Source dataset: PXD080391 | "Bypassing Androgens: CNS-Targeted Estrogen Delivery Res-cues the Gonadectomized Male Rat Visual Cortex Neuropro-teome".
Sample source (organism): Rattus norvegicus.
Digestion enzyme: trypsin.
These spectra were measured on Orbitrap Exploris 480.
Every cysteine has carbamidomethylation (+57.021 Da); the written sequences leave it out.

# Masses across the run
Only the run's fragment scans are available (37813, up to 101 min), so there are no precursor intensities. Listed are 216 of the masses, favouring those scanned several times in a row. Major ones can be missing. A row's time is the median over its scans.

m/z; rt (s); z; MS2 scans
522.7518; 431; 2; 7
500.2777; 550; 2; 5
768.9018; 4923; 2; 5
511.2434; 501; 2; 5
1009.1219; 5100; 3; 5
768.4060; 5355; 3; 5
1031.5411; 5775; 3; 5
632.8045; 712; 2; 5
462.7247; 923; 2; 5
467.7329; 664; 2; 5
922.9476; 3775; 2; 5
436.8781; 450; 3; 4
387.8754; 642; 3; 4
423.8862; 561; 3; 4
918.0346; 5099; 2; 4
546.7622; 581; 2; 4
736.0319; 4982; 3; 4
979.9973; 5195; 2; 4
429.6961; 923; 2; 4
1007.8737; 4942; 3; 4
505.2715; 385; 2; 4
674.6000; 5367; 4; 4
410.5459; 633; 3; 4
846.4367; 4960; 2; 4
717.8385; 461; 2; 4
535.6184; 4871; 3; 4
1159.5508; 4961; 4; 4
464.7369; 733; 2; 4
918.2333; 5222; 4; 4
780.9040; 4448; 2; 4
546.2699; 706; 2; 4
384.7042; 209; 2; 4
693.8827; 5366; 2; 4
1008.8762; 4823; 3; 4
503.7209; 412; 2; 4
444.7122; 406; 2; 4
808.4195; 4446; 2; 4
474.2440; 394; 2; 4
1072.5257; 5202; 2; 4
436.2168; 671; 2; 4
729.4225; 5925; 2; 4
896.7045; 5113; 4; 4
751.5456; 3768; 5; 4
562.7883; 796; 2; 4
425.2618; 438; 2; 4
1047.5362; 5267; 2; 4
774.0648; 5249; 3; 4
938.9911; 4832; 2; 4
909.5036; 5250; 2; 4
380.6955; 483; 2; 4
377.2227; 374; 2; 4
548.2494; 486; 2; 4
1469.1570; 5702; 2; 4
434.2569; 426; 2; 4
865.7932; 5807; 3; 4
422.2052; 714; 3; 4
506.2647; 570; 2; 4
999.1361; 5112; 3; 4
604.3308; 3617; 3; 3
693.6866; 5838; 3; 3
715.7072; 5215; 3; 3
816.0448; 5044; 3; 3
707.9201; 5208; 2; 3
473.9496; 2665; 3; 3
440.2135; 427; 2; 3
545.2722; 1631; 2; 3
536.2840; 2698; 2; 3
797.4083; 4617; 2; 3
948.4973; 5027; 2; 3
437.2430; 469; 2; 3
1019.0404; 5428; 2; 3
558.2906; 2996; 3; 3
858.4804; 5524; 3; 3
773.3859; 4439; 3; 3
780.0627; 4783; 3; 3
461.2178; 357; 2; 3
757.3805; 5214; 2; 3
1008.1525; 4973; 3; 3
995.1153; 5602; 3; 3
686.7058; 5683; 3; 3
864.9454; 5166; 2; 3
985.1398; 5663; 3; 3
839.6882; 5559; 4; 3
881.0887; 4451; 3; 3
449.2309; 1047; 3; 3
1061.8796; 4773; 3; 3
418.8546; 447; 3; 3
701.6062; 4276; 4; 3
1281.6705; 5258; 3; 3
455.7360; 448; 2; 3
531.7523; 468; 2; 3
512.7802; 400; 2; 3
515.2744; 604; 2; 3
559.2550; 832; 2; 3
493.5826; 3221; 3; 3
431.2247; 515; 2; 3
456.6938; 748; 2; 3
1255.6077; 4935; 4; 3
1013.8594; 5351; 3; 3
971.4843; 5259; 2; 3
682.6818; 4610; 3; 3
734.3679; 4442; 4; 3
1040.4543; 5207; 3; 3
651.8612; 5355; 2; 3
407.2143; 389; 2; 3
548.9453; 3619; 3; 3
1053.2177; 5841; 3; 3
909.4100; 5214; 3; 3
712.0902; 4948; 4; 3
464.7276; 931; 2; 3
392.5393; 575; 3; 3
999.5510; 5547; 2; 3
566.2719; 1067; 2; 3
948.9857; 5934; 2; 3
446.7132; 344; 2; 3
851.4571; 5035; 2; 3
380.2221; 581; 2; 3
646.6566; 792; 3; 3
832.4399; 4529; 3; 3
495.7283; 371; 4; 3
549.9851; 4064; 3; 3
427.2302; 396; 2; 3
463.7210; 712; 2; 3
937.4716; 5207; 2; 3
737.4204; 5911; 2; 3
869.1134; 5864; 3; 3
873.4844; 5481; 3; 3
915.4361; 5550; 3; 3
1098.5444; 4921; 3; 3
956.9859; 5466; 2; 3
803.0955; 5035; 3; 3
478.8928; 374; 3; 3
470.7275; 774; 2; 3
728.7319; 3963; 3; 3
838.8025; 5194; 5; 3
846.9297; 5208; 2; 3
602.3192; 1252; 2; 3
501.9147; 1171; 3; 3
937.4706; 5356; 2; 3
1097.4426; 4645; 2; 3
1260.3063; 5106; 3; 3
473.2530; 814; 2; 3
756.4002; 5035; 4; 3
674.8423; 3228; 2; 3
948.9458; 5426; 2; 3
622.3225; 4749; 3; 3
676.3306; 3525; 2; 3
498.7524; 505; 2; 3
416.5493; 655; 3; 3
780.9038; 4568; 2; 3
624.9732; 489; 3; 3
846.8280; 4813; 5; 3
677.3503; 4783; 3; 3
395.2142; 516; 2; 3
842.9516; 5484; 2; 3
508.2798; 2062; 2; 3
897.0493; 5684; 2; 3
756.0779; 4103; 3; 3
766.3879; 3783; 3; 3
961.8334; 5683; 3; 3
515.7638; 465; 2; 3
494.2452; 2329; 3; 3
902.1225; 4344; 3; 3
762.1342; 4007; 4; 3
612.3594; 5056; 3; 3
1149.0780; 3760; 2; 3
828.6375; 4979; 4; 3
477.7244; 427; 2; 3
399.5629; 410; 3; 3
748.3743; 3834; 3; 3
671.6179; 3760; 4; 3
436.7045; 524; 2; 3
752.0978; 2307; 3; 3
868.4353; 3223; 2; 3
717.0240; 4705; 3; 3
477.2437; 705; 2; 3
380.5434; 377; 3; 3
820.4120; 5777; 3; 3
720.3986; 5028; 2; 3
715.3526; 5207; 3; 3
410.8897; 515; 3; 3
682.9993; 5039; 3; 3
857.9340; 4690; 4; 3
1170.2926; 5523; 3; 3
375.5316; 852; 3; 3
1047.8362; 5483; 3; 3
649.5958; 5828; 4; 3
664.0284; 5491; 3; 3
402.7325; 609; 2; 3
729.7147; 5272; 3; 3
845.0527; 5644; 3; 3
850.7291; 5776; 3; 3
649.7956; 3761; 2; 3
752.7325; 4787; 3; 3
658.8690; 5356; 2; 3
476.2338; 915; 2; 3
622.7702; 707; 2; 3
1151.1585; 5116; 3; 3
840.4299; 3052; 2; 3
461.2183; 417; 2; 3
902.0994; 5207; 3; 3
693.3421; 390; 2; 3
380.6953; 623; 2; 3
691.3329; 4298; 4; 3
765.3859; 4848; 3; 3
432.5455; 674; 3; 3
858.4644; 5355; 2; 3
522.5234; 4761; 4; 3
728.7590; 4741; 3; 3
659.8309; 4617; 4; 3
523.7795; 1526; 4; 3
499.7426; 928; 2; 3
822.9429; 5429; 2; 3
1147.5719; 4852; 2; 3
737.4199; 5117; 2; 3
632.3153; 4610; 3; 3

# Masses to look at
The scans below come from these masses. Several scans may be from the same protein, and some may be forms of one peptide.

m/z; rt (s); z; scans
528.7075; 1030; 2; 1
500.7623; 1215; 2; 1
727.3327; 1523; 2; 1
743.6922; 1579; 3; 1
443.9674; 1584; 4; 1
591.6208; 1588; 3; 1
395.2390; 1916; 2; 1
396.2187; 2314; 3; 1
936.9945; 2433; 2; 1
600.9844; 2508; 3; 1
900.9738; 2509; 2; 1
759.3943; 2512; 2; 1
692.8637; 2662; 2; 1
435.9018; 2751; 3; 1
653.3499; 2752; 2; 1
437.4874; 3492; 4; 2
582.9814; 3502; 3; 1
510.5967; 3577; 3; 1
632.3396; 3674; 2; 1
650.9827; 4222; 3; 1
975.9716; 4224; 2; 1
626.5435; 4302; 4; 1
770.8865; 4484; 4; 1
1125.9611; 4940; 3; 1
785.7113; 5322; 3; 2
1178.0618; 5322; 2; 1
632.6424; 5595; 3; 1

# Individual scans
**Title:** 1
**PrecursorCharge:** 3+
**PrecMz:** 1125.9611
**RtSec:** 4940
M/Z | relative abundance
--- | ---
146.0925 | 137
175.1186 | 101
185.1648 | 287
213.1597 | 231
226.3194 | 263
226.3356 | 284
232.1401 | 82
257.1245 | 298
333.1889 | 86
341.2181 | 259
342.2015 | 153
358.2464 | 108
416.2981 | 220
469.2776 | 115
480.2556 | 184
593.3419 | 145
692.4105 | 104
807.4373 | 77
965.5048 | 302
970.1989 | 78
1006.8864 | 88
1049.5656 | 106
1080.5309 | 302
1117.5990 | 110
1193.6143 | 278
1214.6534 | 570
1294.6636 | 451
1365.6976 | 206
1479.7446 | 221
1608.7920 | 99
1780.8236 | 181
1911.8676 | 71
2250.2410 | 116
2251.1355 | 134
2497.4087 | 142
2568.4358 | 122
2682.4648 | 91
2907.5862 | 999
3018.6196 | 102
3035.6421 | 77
Peak labels: 175.1186 y1; 416.2981 y3; 1117.5990 y9; 1214.6534 y10; 2497.4087 y22; 2568.4358 y23; 2682.4648 y24; 2907.5862 y26; 3035.6421 y27; 213.1597 b2; 341.2181 b3; 469.2776 b4; 3018.6196 y27-NH3; 185.1648 a2; 257.1245 int. QQ
Match: LVQQPQNASTFINRPALGILPPENFVDKLR
Reliability: probable, 90%

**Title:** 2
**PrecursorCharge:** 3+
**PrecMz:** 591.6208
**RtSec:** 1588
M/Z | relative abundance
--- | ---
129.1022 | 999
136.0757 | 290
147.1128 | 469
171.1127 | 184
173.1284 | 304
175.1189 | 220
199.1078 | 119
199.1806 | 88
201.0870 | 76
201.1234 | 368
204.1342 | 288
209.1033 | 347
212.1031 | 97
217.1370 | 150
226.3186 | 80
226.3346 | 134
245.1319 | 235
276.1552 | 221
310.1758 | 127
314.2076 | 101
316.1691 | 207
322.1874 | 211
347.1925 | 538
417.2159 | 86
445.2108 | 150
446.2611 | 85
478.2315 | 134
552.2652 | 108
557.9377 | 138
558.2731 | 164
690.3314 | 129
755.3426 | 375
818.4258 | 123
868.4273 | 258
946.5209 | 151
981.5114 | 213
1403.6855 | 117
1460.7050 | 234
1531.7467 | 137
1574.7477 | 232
Peak labels: 147.1128 y1; 204.1342 y2; 446.2611 y4; 690.3314 y6; 818.4258 y7; 946.5209 y8; 1403.6855 y12; 1460.7050 y13; 1574.7477 y14; 557.9377 y15+++; 199.1078 b2; 129.1022 y1-H2O; 171.1127 a2; 558.2731 y15+++ isotope
Match: TPNGPNMDKKEDLEGK
Reliability: secure, 99%

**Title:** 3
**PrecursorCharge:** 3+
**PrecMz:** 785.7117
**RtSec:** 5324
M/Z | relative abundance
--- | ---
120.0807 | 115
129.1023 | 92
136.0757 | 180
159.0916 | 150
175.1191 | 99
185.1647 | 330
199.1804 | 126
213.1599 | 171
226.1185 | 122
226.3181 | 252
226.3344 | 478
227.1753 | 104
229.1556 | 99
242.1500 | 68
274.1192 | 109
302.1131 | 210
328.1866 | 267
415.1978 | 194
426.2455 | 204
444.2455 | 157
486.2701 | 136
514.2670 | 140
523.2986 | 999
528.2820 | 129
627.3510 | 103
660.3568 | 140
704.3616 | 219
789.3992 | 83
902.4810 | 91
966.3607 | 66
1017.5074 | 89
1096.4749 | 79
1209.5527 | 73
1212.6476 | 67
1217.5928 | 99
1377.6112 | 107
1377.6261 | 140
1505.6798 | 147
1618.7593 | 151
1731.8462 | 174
Peak labels: 444.2455 y4; 704.3616 y6; 129.1023 y1-H2O; 120.0807 imm(F); 136.0757 imm(Y)
Match: GPFELEAFYSDPQAVPYPEAK
Reliability: uncertain, 60%

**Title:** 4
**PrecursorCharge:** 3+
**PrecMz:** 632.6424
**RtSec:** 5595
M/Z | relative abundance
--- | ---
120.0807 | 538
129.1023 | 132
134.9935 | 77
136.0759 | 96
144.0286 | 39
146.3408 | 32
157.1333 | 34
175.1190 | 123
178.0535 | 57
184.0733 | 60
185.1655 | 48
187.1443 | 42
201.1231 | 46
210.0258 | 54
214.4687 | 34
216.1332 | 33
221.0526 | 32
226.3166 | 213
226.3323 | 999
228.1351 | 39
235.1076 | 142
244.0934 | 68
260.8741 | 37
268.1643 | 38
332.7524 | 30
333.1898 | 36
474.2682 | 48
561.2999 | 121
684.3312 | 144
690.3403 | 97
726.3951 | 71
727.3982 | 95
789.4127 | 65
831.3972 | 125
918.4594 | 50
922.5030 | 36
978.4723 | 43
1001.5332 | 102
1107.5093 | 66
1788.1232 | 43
Peak labels: 175.1190 y1; 474.2682 y4; 561.2999 y5; 690.3403 y6; 789.4127 y7; 918.4594 y8; 684.3312 b6; 831.3972 b7; 978.4723 b8; 1107.5093 b9; 120.0807 imm(F)
Match: RDPLSDFFEVESELGR
Reliability: secure, 99%

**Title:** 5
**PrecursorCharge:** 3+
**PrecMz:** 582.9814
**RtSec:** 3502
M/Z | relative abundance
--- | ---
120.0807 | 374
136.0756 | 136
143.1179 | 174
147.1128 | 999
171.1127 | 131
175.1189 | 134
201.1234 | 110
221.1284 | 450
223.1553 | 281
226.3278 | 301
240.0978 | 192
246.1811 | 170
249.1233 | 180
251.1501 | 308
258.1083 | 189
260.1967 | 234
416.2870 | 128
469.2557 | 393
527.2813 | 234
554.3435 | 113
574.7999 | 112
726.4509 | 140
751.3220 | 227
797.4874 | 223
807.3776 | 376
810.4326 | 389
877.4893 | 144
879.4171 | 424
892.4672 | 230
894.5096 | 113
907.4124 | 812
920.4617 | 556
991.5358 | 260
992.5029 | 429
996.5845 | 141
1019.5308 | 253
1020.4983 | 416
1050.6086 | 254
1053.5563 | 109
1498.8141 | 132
Peak labels: 175.1189 y1; 877.4893 y8; 1498.8141 y14; 249.1233 b2; 221.1284 a2; 120.0807 imm(F)
Match: TFLDAGHKLNFAVASR
Reliability: uncertain, 60%

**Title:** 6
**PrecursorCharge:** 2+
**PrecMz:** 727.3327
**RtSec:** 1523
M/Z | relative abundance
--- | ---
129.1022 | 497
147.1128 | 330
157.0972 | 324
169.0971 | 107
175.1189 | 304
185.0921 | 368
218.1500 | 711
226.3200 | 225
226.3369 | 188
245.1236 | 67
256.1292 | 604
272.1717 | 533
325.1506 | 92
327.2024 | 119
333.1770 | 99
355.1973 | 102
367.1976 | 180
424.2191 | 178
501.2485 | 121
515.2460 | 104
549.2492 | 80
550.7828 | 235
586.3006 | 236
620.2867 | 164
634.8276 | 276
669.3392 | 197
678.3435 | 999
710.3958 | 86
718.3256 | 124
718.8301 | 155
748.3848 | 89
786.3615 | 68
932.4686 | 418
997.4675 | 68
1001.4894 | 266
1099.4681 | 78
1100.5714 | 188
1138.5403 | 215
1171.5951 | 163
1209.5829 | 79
Peak labels: 175.1189 y1; 997.4675 y9; 786.3615 y7-NH3; 718.3256 precursor-H2O++; 718.8301 precursor-NH3++
Match: EQQAGHDEGVLDR
Reliability: uncertain, 60%

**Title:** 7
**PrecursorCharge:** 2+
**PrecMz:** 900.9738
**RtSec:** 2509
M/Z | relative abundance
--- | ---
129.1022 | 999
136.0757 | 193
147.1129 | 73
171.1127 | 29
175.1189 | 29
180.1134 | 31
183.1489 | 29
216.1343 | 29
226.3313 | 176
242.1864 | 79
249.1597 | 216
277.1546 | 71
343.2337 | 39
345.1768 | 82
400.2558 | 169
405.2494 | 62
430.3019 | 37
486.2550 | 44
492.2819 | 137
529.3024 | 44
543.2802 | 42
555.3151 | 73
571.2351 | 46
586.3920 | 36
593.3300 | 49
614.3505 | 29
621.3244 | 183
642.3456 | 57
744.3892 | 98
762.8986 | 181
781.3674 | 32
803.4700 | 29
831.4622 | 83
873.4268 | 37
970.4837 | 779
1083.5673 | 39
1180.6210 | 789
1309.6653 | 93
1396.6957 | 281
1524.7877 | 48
Peak labels: 147.1129 y1; 343.2337 y3; 400.2558 y4; 529.3024 y5; 744.3892 y7; 873.4268 y8; 970.4837 y9; 1083.5673 y10; 1180.6210 y11; 1309.6653 y12; 1396.6957 y13; 1524.7877 y14; 762.8986 y14++; 277.1546 b2; 405.2494 b3; 492.2819 b4; 621.3244 b5; 831.4622 b7; 129.1022 y1-H2O; 249.1597 a2; 593.3300 a5; 803.4700 a7; 216.1343 int. KS; 242.1864 int. LK; 345.1768 int. KSE; 571.2351 int. PETNE; 136.0757 imm(Y)
Match: YLKSEPIPETNEGPVK
Reliability: secure, 99%

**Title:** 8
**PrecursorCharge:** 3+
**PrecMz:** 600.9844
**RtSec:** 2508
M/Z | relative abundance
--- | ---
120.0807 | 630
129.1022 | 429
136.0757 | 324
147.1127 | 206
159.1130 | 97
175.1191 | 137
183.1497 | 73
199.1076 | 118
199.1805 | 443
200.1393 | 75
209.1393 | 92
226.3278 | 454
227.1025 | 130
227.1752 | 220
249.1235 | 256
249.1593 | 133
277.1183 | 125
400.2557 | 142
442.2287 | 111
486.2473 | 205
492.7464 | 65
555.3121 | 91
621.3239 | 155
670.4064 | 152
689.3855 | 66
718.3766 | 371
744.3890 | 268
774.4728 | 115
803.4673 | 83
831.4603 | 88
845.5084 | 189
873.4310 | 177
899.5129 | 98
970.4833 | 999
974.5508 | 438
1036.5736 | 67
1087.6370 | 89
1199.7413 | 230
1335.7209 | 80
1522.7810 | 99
The same neutral mass as scan 7, in a different charge state and at about the same time. Shared peaks include that scan's b5, b7, y1, y4, y7, y8 and y9.
Peak labels: 147.1127 y1; 400.2557 y4; 744.3890 y7; 873.4310 y8; 970.4833 y9; 621.3239 b5; 718.3766 b6; 831.4603 b7; 129.1022 y1-H2O; 249.1593 a2; 803.4673 a7; 442.2287 int. KSEP; 136.0757 imm(Y)
Match: YLKSEPIPETNEGPVK
Reliability: probable, 90%
Probable second peptide in the scan: LLEATELKGVK [z=2] - 227.1752 b2; 774.4728 y7; 845.5084 y8; 974.5508 y9; 1087.6370 y10

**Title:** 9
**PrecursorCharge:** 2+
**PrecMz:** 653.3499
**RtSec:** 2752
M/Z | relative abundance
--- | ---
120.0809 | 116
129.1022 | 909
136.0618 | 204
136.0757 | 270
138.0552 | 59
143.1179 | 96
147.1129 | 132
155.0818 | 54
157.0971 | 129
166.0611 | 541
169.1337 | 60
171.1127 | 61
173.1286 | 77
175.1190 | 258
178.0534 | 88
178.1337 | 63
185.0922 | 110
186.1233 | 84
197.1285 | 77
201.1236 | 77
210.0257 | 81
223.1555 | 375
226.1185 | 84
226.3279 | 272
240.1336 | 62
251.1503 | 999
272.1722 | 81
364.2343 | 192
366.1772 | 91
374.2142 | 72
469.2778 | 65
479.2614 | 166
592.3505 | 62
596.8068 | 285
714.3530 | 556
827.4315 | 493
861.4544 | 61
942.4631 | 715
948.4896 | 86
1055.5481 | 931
Peak labels: 175.1190 y1; 374.2142 y3; 714.3530 y6; 827.4315 y7; 942.4631 y8; 1055.5481 y9; 596.8068 y10++; 251.1503 b2; 364.2343 b3; 479.2614 b4; 592.3505 b5; 223.1555 a2; 366.1772 int. HID
Match: IHIDLPNEQAR
Reliability: secure, 99%

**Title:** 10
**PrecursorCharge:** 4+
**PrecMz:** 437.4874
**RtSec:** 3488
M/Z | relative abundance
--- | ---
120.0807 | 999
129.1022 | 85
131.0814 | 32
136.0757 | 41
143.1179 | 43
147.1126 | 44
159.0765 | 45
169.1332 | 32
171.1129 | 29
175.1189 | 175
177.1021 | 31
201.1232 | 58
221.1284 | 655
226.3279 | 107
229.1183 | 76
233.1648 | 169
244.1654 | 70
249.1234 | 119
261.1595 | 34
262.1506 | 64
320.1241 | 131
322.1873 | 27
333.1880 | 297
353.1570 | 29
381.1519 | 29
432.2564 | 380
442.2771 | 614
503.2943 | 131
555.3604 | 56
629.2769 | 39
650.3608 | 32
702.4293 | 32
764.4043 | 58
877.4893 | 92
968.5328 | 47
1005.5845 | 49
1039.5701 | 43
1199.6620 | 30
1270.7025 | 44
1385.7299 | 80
Peak labels: 175.1189 y1; 262.1506 y2; 333.1880 y3; 432.2564 y4; 503.2943 y5; 650.3608 y6; 764.4043 y7; 877.4893 y8; 1005.5845 y9; 1199.6620 y11; 1270.7025 y12; 1385.7299 y13; 249.1234 b2; 221.1284 a2; 131.0814 int. AS-CO; 143.1179 int. AV-CO; 159.0765 int. AS; 171.1129 int. AV; 201.1232 int. LD-CO; 229.1183 int. LD; 233.1648 int. FL-CO; 261.1595 int. FL; 381.1519 int. DAGH; 120.0807 imm(F)
Match: TFLDAGHKLNFAVASR
Reliability: secure, 99%
Probable second peptide in the scan: GDFIPGLR [z=2] - 320.1241 b3; 442.2771 y4; 555.3604 y5; 702.4293 y6

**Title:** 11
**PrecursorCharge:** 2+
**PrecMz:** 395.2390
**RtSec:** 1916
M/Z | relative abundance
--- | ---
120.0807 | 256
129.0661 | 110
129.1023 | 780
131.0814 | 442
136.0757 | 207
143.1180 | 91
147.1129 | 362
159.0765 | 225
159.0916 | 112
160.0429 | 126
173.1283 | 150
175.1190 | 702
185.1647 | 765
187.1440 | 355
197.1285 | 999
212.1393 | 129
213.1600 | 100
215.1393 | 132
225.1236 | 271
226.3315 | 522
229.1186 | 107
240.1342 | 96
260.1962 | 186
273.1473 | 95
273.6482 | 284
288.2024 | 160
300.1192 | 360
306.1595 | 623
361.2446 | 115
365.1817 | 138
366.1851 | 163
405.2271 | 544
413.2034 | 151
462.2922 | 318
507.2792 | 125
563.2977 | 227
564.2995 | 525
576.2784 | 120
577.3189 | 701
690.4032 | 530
Peak labels: 147.1129 y1; 260.1962 y2; 361.2446 y3; 462.2922 y4; 577.3189 y5; 690.4032 y6; 213.1600 b2; 129.1023 y1-H2O; 185.1647 a2
Match: VLDTTLK
Reliability: secure, 99%

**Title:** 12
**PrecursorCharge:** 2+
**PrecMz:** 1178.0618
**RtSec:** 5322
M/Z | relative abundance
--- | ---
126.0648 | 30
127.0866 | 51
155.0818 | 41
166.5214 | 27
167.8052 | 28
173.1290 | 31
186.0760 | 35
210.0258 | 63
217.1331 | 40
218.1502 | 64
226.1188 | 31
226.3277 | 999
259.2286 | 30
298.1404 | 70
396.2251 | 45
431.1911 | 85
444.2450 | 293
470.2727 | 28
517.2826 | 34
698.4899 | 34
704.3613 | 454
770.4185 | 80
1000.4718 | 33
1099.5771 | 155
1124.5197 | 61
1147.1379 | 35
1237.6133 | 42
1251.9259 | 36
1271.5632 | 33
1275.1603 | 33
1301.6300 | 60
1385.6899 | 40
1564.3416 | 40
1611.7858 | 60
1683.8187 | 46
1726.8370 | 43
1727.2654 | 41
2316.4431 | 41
Peak labels: 218.1502 y2; 444.2450 y4; 704.3613 y6; 1099.5771 y10; 1301.6300 y12; 1611.7858 y14; 155.0818 b2; 431.1911 b4; 127.0866 a2; 298.1404 int. PEA; 396.2251 int. PQAV
Match: GPFELEAFYSDPQAVPYPEAK
Reliability: probable, 90%

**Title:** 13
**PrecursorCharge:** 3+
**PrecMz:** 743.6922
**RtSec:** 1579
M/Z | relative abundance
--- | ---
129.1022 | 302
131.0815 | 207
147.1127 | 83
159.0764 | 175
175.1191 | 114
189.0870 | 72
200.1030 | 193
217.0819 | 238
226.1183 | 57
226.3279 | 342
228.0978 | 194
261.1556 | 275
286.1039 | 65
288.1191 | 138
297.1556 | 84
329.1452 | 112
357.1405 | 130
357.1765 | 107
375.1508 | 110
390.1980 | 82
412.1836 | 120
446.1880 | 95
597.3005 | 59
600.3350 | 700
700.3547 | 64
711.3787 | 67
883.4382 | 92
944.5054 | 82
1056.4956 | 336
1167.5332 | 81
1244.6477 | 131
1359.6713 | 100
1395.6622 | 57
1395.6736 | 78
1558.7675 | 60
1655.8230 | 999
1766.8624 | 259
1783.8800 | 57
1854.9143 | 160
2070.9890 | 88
Peak labels: 147.1127 y1; 261.1556 y2; 131.0815 y2++; 390.1980 y3; 600.3350 y5; 944.5054 y8; 1244.6477 y11; 1359.6713 y12; 1558.7675 y14; 1655.8230 y15; 1783.8800 y16; 1854.9143 y17; 2070.9890 y19; 159.0764 b2; 375.1508 b4; 446.1880 b5; 129.1022 y1-H2O; 1766.8624 y16-NH3; 883.4382 y16-H2O++; 228.0978 b3-H2O; 357.1405 b4-H2O; 189.0870 int. SE-CO; 200.1030 int. AQ; 217.0819 int. SE; 226.1183 int. QP; 288.1191 int. SEA; 297.1556 int. AQP; 329.1452 int. EAQ; 357.1765 int. LEN; 412.1836 int. PAQD; 597.3005 int. PAQDGK
Match: ASSEAQPAQDGKDKTDPLENK
Reliability: secure, 99%

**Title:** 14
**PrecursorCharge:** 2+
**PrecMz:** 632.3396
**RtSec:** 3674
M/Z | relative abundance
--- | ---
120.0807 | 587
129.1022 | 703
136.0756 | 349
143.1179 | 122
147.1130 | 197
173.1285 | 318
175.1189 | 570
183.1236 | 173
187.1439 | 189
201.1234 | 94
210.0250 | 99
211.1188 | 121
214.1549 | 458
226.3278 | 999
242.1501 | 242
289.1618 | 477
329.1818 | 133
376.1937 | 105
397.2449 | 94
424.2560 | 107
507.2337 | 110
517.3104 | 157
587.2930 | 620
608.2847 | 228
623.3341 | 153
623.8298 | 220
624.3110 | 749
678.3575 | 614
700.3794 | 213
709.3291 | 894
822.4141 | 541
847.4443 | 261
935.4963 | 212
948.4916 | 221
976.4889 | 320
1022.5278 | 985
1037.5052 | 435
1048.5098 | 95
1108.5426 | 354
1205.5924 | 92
Peak labels: 175.1189 y1; 289.1618 y2; 376.1937 y3; 507.2337 y4; 608.2847 y5; 709.3291 y6; 822.4141 y7; 935.4963 y8; 1022.5278 y9; 242.1501 b2; 329.1818 b3; 424.2560 b4-H2O; 214.1549 a2; 623.3341 precursor-H2O++; 623.8298 precursor-NH3++
Match: QLSLLTTMSNR
Reliability: secure, 99%
Probable second peptide in the scan: RAPFDLFENR [z=2] - 587.2930 b5; 678.3575 y5; 700.3794 b6; 847.4443 b7; 976.4889 b8; 1037.5052 y8; 1108.5426 y9

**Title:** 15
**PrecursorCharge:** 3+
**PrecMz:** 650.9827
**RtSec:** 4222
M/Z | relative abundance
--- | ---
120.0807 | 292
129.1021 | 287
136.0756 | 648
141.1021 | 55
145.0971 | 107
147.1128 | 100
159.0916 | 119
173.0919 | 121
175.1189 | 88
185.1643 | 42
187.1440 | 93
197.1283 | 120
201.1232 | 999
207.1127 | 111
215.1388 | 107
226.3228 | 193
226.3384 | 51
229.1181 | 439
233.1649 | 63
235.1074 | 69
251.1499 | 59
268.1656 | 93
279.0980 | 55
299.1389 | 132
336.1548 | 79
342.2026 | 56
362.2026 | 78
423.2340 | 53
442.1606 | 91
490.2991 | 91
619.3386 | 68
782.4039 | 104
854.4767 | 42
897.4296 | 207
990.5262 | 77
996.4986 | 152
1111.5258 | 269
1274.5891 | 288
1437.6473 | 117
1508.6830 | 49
Peak labels: 147.1128 y1; 362.2026 y3; 490.2991 y4; 619.3386 y5; 782.4039 y6; 897.4296 y7; 996.4986 y8; 1111.5258 y9; 1274.5891 y10; 1437.6473 y11; 1508.6830 y12; 229.1181 b2; 342.2026 b3; 129.1021 y1-H2O; 173.0919 y3-NH3++; 201.1232 a2; 187.1440 int. LT-CO; 197.1283 int. LT-H2O; 207.1127 int. AY-CO; 215.1388 int. LT; 235.1074 int. AY; 279.0980 int. YD; 336.1548 int. TAY; 442.1606 int. YYD; 136.0756 imm(Y)
Match: DLLTAYYDVDYEKNTK
Reliability: secure, 99%

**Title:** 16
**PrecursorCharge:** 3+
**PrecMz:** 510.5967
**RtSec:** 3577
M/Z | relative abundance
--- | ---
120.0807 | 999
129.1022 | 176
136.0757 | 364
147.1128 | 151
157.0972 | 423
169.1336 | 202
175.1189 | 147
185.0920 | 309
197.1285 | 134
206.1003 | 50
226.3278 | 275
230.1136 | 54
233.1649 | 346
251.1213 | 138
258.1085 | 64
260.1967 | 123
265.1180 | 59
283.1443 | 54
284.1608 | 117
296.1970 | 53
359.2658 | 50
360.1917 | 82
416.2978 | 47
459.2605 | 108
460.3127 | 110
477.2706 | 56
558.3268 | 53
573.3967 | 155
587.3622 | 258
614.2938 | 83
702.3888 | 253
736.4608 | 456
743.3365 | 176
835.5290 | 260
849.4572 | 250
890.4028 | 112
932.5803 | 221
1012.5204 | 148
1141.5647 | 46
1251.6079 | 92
Peak labels: 175.1189 y1; 416.2978 y3; 587.3622 y5; 702.3888 y6; 849.4572 y7; 1012.5204 y8; 1141.5647 y9; 1251.6079 y10-H2O; 233.1649 a2; 230.1136 int. QE-CO; 258.1085 int. QE; 120.0807 imm(F); 136.0757 imm(Y)
Match: FLQEYFDGNLKR
Reliability: secure, 99%

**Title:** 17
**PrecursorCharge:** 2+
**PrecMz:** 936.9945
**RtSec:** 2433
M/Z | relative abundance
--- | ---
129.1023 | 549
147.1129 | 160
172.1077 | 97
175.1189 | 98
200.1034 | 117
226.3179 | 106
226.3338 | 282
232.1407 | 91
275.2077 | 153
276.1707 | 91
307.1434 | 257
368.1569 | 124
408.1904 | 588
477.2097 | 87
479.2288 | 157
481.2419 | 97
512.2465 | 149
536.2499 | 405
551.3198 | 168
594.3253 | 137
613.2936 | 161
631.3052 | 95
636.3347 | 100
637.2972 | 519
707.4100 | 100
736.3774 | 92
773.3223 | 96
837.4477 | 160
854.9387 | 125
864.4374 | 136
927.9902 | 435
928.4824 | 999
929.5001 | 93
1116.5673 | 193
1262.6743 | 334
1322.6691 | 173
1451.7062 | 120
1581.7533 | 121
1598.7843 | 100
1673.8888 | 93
Peak labels: 147.1129 y1; 275.2077 y2; 551.3198 y4; 1262.6743 y10; 1673.8888 y15; 837.4477 y15++; 200.1034 b2; 512.2465 b6; 1322.6691 b13; 1451.7062 b14; 1598.7843 b15; 129.1023 y1-H2O; 408.1904 b5-NH3; 1581.7533 b15-NH3; 854.9387 b16-H2O++; 172.1077 a2; 927.9902 precursor-H2O++; 928.4824 precursor-NH3++; 276.1707 int. FK
Match: QAGPASVPLRTEDEFKK
Reliability: probable, 90%

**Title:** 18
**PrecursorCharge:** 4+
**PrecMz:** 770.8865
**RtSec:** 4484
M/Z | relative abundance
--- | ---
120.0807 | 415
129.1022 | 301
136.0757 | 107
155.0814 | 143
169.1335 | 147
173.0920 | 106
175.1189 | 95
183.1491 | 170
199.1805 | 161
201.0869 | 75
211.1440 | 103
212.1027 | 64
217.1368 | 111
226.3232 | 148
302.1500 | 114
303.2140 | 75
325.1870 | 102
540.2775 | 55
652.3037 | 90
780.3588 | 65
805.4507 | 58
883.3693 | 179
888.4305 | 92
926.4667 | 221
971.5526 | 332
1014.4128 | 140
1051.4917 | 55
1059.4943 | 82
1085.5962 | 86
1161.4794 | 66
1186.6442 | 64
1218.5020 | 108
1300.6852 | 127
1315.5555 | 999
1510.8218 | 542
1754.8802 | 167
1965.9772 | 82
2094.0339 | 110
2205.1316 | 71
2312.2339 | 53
Peak labels: 175.1189 y1; 926.4667 y8; 2205.1316 y19; 217.1368 a2; 136.0757 imm(Y)
Match: LMNDMTAVALNYGIYKQDLPNADEKPR
Reliability: uncertain, 60%

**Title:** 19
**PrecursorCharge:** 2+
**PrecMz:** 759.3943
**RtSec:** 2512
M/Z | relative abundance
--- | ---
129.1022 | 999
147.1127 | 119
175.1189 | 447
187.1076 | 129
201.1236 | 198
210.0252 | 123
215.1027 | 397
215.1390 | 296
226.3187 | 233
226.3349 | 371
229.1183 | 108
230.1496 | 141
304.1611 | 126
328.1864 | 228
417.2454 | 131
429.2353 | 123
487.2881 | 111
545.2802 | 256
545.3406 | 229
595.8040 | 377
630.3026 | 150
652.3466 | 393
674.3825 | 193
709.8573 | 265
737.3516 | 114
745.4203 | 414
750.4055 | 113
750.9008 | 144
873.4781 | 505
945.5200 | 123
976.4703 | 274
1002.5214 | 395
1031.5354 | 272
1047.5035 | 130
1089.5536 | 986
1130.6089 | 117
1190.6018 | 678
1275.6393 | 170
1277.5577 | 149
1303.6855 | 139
Peak labels: 175.1189 y1; 304.1611 y2; 417.2454 y3; 545.3406 y4; 674.3825 y5; 745.4203 y6; 873.4781 y7; 1002.5214 y8; 1089.5536 y9; 545.2802 y9++; 1190.6018 y10; 595.8040 y10++; 1303.6855 y11; 652.3466 y11++; 709.8573 y12++; 215.1027 b2; 328.1864 b3; 429.2353 b4; 187.1076 a2; 201.1236 int. DL-CO; 215.1390 int. LT; 229.1183 int. DL
Match: VDLTSEQAEKLER
Reliability: secure, 99%

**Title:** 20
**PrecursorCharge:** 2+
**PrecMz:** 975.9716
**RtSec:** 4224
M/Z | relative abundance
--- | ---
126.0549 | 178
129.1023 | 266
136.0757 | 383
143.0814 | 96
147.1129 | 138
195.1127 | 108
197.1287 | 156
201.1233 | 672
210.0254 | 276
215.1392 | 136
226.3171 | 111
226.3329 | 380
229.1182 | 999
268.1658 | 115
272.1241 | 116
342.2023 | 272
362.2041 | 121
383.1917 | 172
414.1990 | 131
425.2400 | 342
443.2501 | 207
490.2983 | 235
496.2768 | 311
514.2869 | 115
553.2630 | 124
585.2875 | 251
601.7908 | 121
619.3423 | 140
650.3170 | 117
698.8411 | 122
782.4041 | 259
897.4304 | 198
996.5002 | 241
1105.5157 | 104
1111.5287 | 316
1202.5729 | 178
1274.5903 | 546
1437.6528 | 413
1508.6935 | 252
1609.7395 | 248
The same neutral mass as scan 15, at another charge and at about the same time. The peaks in common include scan 15's y5, y6, y7, y8, y9, y10, y11 and y12.
Peak labels: 147.1129 y1; 362.2041 y3; 490.2983 y4; 619.3423 y5; 782.4041 y6; 897.4304 y7; 996.5002 y8; 1111.5287 y9; 1274.5903 y10; 1437.6528 y11; 1508.6935 y12; 1609.7395 y13; 229.1182 b2; 342.2023 b3; 443.2501 b4; 514.2869 b5; 129.1023 y1-H2O; 425.2400 b4-H2O; 496.2768 b5-H2O; 201.1233 a2; 197.1287 int. LT-H2O; 215.1392 int. LT; 136.0757 imm(Y)
Match: DLLTAYYDVDYEKNTK
Reliability: secure, 99%

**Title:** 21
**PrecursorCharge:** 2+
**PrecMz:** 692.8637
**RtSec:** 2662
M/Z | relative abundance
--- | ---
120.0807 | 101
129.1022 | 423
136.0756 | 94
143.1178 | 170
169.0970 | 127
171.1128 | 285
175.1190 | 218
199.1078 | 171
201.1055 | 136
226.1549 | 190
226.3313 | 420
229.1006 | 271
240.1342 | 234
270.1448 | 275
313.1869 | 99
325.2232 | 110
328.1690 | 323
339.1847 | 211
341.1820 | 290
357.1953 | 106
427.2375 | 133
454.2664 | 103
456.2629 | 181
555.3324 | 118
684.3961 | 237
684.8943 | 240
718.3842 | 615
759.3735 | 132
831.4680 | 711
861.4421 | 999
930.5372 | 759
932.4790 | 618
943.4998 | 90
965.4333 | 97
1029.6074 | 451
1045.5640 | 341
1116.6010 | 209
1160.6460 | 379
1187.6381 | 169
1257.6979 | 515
Peak labels: 175.1190 y1; 759.3735 y8; 943.4998 y10; 313.1869 b3
Match: LAQEAINAVGEGGR
Reliability: probable, 90%
Probable second peptide in the scan: KPMVVLGSSALQR [z=2] - 226.1549 b2; 357.1953 b3; 456.2629 b4; 555.3324 b5; 718.3842 y7; 831.4680 y8; 930.5372 y9; 1029.6074 y10; 1160.6460 y11; 1257.6979 y12

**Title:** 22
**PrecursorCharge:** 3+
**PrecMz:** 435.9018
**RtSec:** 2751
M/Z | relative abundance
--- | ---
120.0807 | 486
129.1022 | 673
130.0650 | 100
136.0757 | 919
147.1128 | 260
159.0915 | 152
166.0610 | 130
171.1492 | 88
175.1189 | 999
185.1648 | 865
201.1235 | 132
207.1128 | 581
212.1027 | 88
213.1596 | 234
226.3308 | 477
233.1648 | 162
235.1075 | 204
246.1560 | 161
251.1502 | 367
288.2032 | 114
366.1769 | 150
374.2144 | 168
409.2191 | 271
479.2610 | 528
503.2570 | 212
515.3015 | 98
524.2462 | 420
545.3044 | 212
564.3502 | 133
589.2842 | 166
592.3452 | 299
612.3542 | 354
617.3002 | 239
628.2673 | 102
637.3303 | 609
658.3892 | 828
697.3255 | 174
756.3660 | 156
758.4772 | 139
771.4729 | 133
The same neutral mass as scan 9, in a different charge state and at about the same time. Recurring here: that scan's b2, b4, b5, y1 and y3.
Peak labels: 175.1189 y1; 246.1560 y2; 374.2144 y3; 503.2570 y4; 617.3002 y5; 251.1502 b2; 479.2610 b4; 592.3452 b5; 697.3255 y6-NH3; 564.3502 a5; 366.1769 int. HID
Match: IHIDLPNEQAR
Reliability: secure, 99%

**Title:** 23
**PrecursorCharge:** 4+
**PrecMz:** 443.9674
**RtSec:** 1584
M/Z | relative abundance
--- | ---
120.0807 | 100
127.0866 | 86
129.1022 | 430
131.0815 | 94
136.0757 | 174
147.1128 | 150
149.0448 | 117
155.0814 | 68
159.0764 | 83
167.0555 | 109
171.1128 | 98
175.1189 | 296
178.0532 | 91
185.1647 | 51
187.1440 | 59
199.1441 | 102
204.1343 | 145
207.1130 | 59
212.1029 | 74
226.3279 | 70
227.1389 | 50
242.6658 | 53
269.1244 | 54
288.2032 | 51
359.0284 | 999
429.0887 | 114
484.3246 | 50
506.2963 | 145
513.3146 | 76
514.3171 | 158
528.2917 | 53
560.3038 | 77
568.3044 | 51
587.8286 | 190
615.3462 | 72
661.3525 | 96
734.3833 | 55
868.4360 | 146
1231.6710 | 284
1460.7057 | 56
The same neutral mass as scan 2, at another charge and at about the same time. Recurring here: that scan's y1, y2 and y13.
Peak labels: 147.1128 y1; 204.1343 y2; 1460.7057 y13; 129.1022 y1-H2O; 171.1128 a2
Match: TPNGPNMDKKEDLEGK
Reliability: uncertain, 60%

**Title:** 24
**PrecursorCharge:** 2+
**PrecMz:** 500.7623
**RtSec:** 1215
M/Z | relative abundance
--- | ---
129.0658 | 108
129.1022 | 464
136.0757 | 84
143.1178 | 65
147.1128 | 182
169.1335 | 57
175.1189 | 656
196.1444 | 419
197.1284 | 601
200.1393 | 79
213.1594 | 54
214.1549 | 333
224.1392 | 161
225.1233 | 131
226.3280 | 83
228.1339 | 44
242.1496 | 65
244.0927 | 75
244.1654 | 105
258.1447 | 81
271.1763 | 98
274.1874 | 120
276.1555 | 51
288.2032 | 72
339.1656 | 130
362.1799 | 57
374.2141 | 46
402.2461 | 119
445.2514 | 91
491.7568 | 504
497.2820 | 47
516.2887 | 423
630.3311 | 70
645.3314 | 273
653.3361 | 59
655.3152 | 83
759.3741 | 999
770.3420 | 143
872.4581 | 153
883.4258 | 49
Peak labels: 175.1189 y1; 274.1874 y2; 402.2461 y3; 516.2887 y4; 645.3314 y5; 759.3741 y6; 872.4581 y7; 242.1496 b2; 224.1392 b2-H2O; 225.1233 b2-NH3; 339.1656 b3-NH3; 214.1549 a2; 491.7568 precursor-H2O++; 244.0927 int. NE
Match: QLNENQVR
Reliability: secure, 99%
Probable second peptide in the scan: NLRPGDSQNAAQAR [z=3] - 228.1339 b2; 374.2141 y3; 445.2514 y4; 630.3311 y6; 653.3361 b6

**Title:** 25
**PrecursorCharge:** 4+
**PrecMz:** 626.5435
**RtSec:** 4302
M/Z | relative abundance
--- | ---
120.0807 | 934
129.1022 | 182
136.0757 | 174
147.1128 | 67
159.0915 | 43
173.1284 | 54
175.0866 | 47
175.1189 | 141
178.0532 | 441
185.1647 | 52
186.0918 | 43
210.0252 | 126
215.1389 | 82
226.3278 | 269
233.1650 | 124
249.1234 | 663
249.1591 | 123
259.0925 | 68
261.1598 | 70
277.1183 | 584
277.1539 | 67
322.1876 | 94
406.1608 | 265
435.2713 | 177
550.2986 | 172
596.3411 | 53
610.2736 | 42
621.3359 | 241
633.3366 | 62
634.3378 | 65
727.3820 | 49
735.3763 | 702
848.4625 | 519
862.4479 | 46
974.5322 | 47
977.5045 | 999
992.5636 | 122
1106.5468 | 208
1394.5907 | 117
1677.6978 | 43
Peak labels: 147.1128 y1; 596.3411 y5; 727.3820 y6; 1394.5907 b11; 1677.6978 b14; 129.1022 y1-H2O; 120.0807 imm(F); 159.0915 imm(W)
Match: FWAHEHWGLDDPADVMSFSKK
Reliability: probable, 90%
Probable second peptide in the scan: FEELNADLFR [z=2] - 175.1189 y1; 277.1183 b2; 322.1876 y2; 406.1608 b3; 435.2713 y3; 550.2986 y4; 621.3359 y5; 735.3763 y6; 848.4625 y7; 977.5045 y8; 1106.5468 y9

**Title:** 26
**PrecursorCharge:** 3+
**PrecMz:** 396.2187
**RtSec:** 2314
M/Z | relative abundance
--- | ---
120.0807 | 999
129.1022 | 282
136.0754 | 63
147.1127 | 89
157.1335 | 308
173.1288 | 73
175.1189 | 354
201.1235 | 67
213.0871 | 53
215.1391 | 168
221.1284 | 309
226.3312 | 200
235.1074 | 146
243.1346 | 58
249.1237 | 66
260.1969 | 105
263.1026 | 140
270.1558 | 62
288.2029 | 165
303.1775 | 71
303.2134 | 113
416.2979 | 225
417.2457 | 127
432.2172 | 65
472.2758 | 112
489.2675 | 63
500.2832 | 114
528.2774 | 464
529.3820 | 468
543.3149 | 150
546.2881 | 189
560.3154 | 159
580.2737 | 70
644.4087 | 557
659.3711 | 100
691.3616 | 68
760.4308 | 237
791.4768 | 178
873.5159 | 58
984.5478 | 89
Peak labels: 175.1189 y1; 288.2029 y2; 417.2457 y3; 546.2881 y4; 659.3711 y5; 528.2774 b4; 500.2832 a4
Match: LREEIEELR
Reliability: secure, 99%

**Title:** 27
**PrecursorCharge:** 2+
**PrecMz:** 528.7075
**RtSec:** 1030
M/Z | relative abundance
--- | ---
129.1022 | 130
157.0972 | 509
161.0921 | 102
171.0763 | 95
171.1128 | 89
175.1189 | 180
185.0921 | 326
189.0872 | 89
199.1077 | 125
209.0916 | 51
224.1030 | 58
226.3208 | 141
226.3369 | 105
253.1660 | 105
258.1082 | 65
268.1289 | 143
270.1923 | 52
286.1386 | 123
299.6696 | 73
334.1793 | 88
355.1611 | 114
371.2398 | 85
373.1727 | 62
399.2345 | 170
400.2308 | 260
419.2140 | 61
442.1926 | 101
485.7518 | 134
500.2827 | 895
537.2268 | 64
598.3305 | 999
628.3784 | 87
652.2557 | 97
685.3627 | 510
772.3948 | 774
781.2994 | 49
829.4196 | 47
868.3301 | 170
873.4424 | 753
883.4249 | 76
Peak labels: 175.1189 y1; 537.2268 y4; 652.2557 y5; 781.2994 y6; 868.3301 y7; 189.0872 b2; 171.0763 b2-H2O; 258.1082 b3-H2O; 161.0921 a2
Match: STSEDCMAR
Reliability: probable, 90%

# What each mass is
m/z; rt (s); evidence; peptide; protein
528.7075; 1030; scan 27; STSEDCMAR; Gc
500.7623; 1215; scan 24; QLNENQVR; Ppp2cb
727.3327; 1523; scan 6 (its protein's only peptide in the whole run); EQQAGHDEGVLDR (uncertain); Bmpr2, if the peptide is right (rests on one peptide)
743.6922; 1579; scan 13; ASSEAQPAQDGKDKTDPLENK; Camk4
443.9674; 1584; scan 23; TPNGPNMDKKEDLEGK (uncertain); Hsph1, if the peptide is right
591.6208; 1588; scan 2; TPNGPNMDKKEDLEGK; Hsph1
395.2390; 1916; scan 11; VLDTTLK; Gc
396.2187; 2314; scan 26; LREEIEELR; Uso1
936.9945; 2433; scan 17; QAGPASVPLRTEDEFKK; Pdia3
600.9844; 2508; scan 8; YLKSEPIPETNEGPVK; Pdia3
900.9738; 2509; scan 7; YLKSEPIPETNEGPVK; Pdia3
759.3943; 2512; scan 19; VDLTSEQAEKLER; Fam98b
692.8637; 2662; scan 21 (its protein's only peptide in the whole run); LAQEAINAVGEGGR; EEF1A lysine methyltransferase 1 (A6KHC3) (rests on one peptide)
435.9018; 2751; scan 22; IHIDLPNEQAR; Psmc6
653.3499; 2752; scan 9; IHIDLPNEQAR; Psmc6
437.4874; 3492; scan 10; TFLDAGHKLNFAVASR; Pdia3
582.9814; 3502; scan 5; TFLDAGHKLNFAVASR (uncertain); Pdia3, if the peptide is right
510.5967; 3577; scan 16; FLQEYFDGNLKR; Pdia3
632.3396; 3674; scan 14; QLSLLTTMSNR; a variant or close relative of Gc
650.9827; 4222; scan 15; DLLTAYYDVDYEKNTK; Pdia3
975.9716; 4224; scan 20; DLLTAYYDVDYEKNTK; Pdia3
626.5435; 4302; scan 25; FWAHEHWGLDDPADVMSFSKK; Abat
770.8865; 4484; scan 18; LMNDMTAVALNYGIYKQDLPNADEKPR (uncertain); Hsph1, if the peptide is right
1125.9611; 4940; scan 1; LVQQPQNASTFINRPALGILPPENFVDKLR; Abat
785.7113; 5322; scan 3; GPFELEAFYSDPQAVPYPEAK (uncertain); Hsph1, if the peptide is right
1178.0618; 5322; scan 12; GPFELEAFYSDPQAVPYPEAK; Hsph1
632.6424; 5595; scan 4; RDPLSDFFEVESELGR; Camk4

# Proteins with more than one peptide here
- Scans 1 and 25: 2 peptides of 4-aminobutyrate aminotransferase, mitochondrial (Abat, P50554). These scans cover residues 115-144 and 338-358 of its 500 residues.
- Scans 2 and 12: 2 peptides of Heat shock protein 105 kDa (Hsph1, Q66HA8). These scans cover residues 438-458 and 816-831 of its 858 residues. Scans 3, 18 and 23 may belong here too.
- Scans 4 and 13: 2 peptides of Calcium/calmodulin-dependent protein kinase type IV (Camk4, P13234). These scans cover residues 35-50 and 351-371 of its 474 residues.
- Scans 7, 8, 10, 15, 16, 17 and 20: 5 peptides of Protein disulfide-isomerase A3 (Pdia3, P11598). These scans cover residues 131-147, 259-274, 289-304 and 352-379 of its 505 residues. Scan 5 may belong here too.
- Scans 11, 14 and 27: 3 peptides of Vitamin D-binding protein (Gc, P04276) or of its close relatives.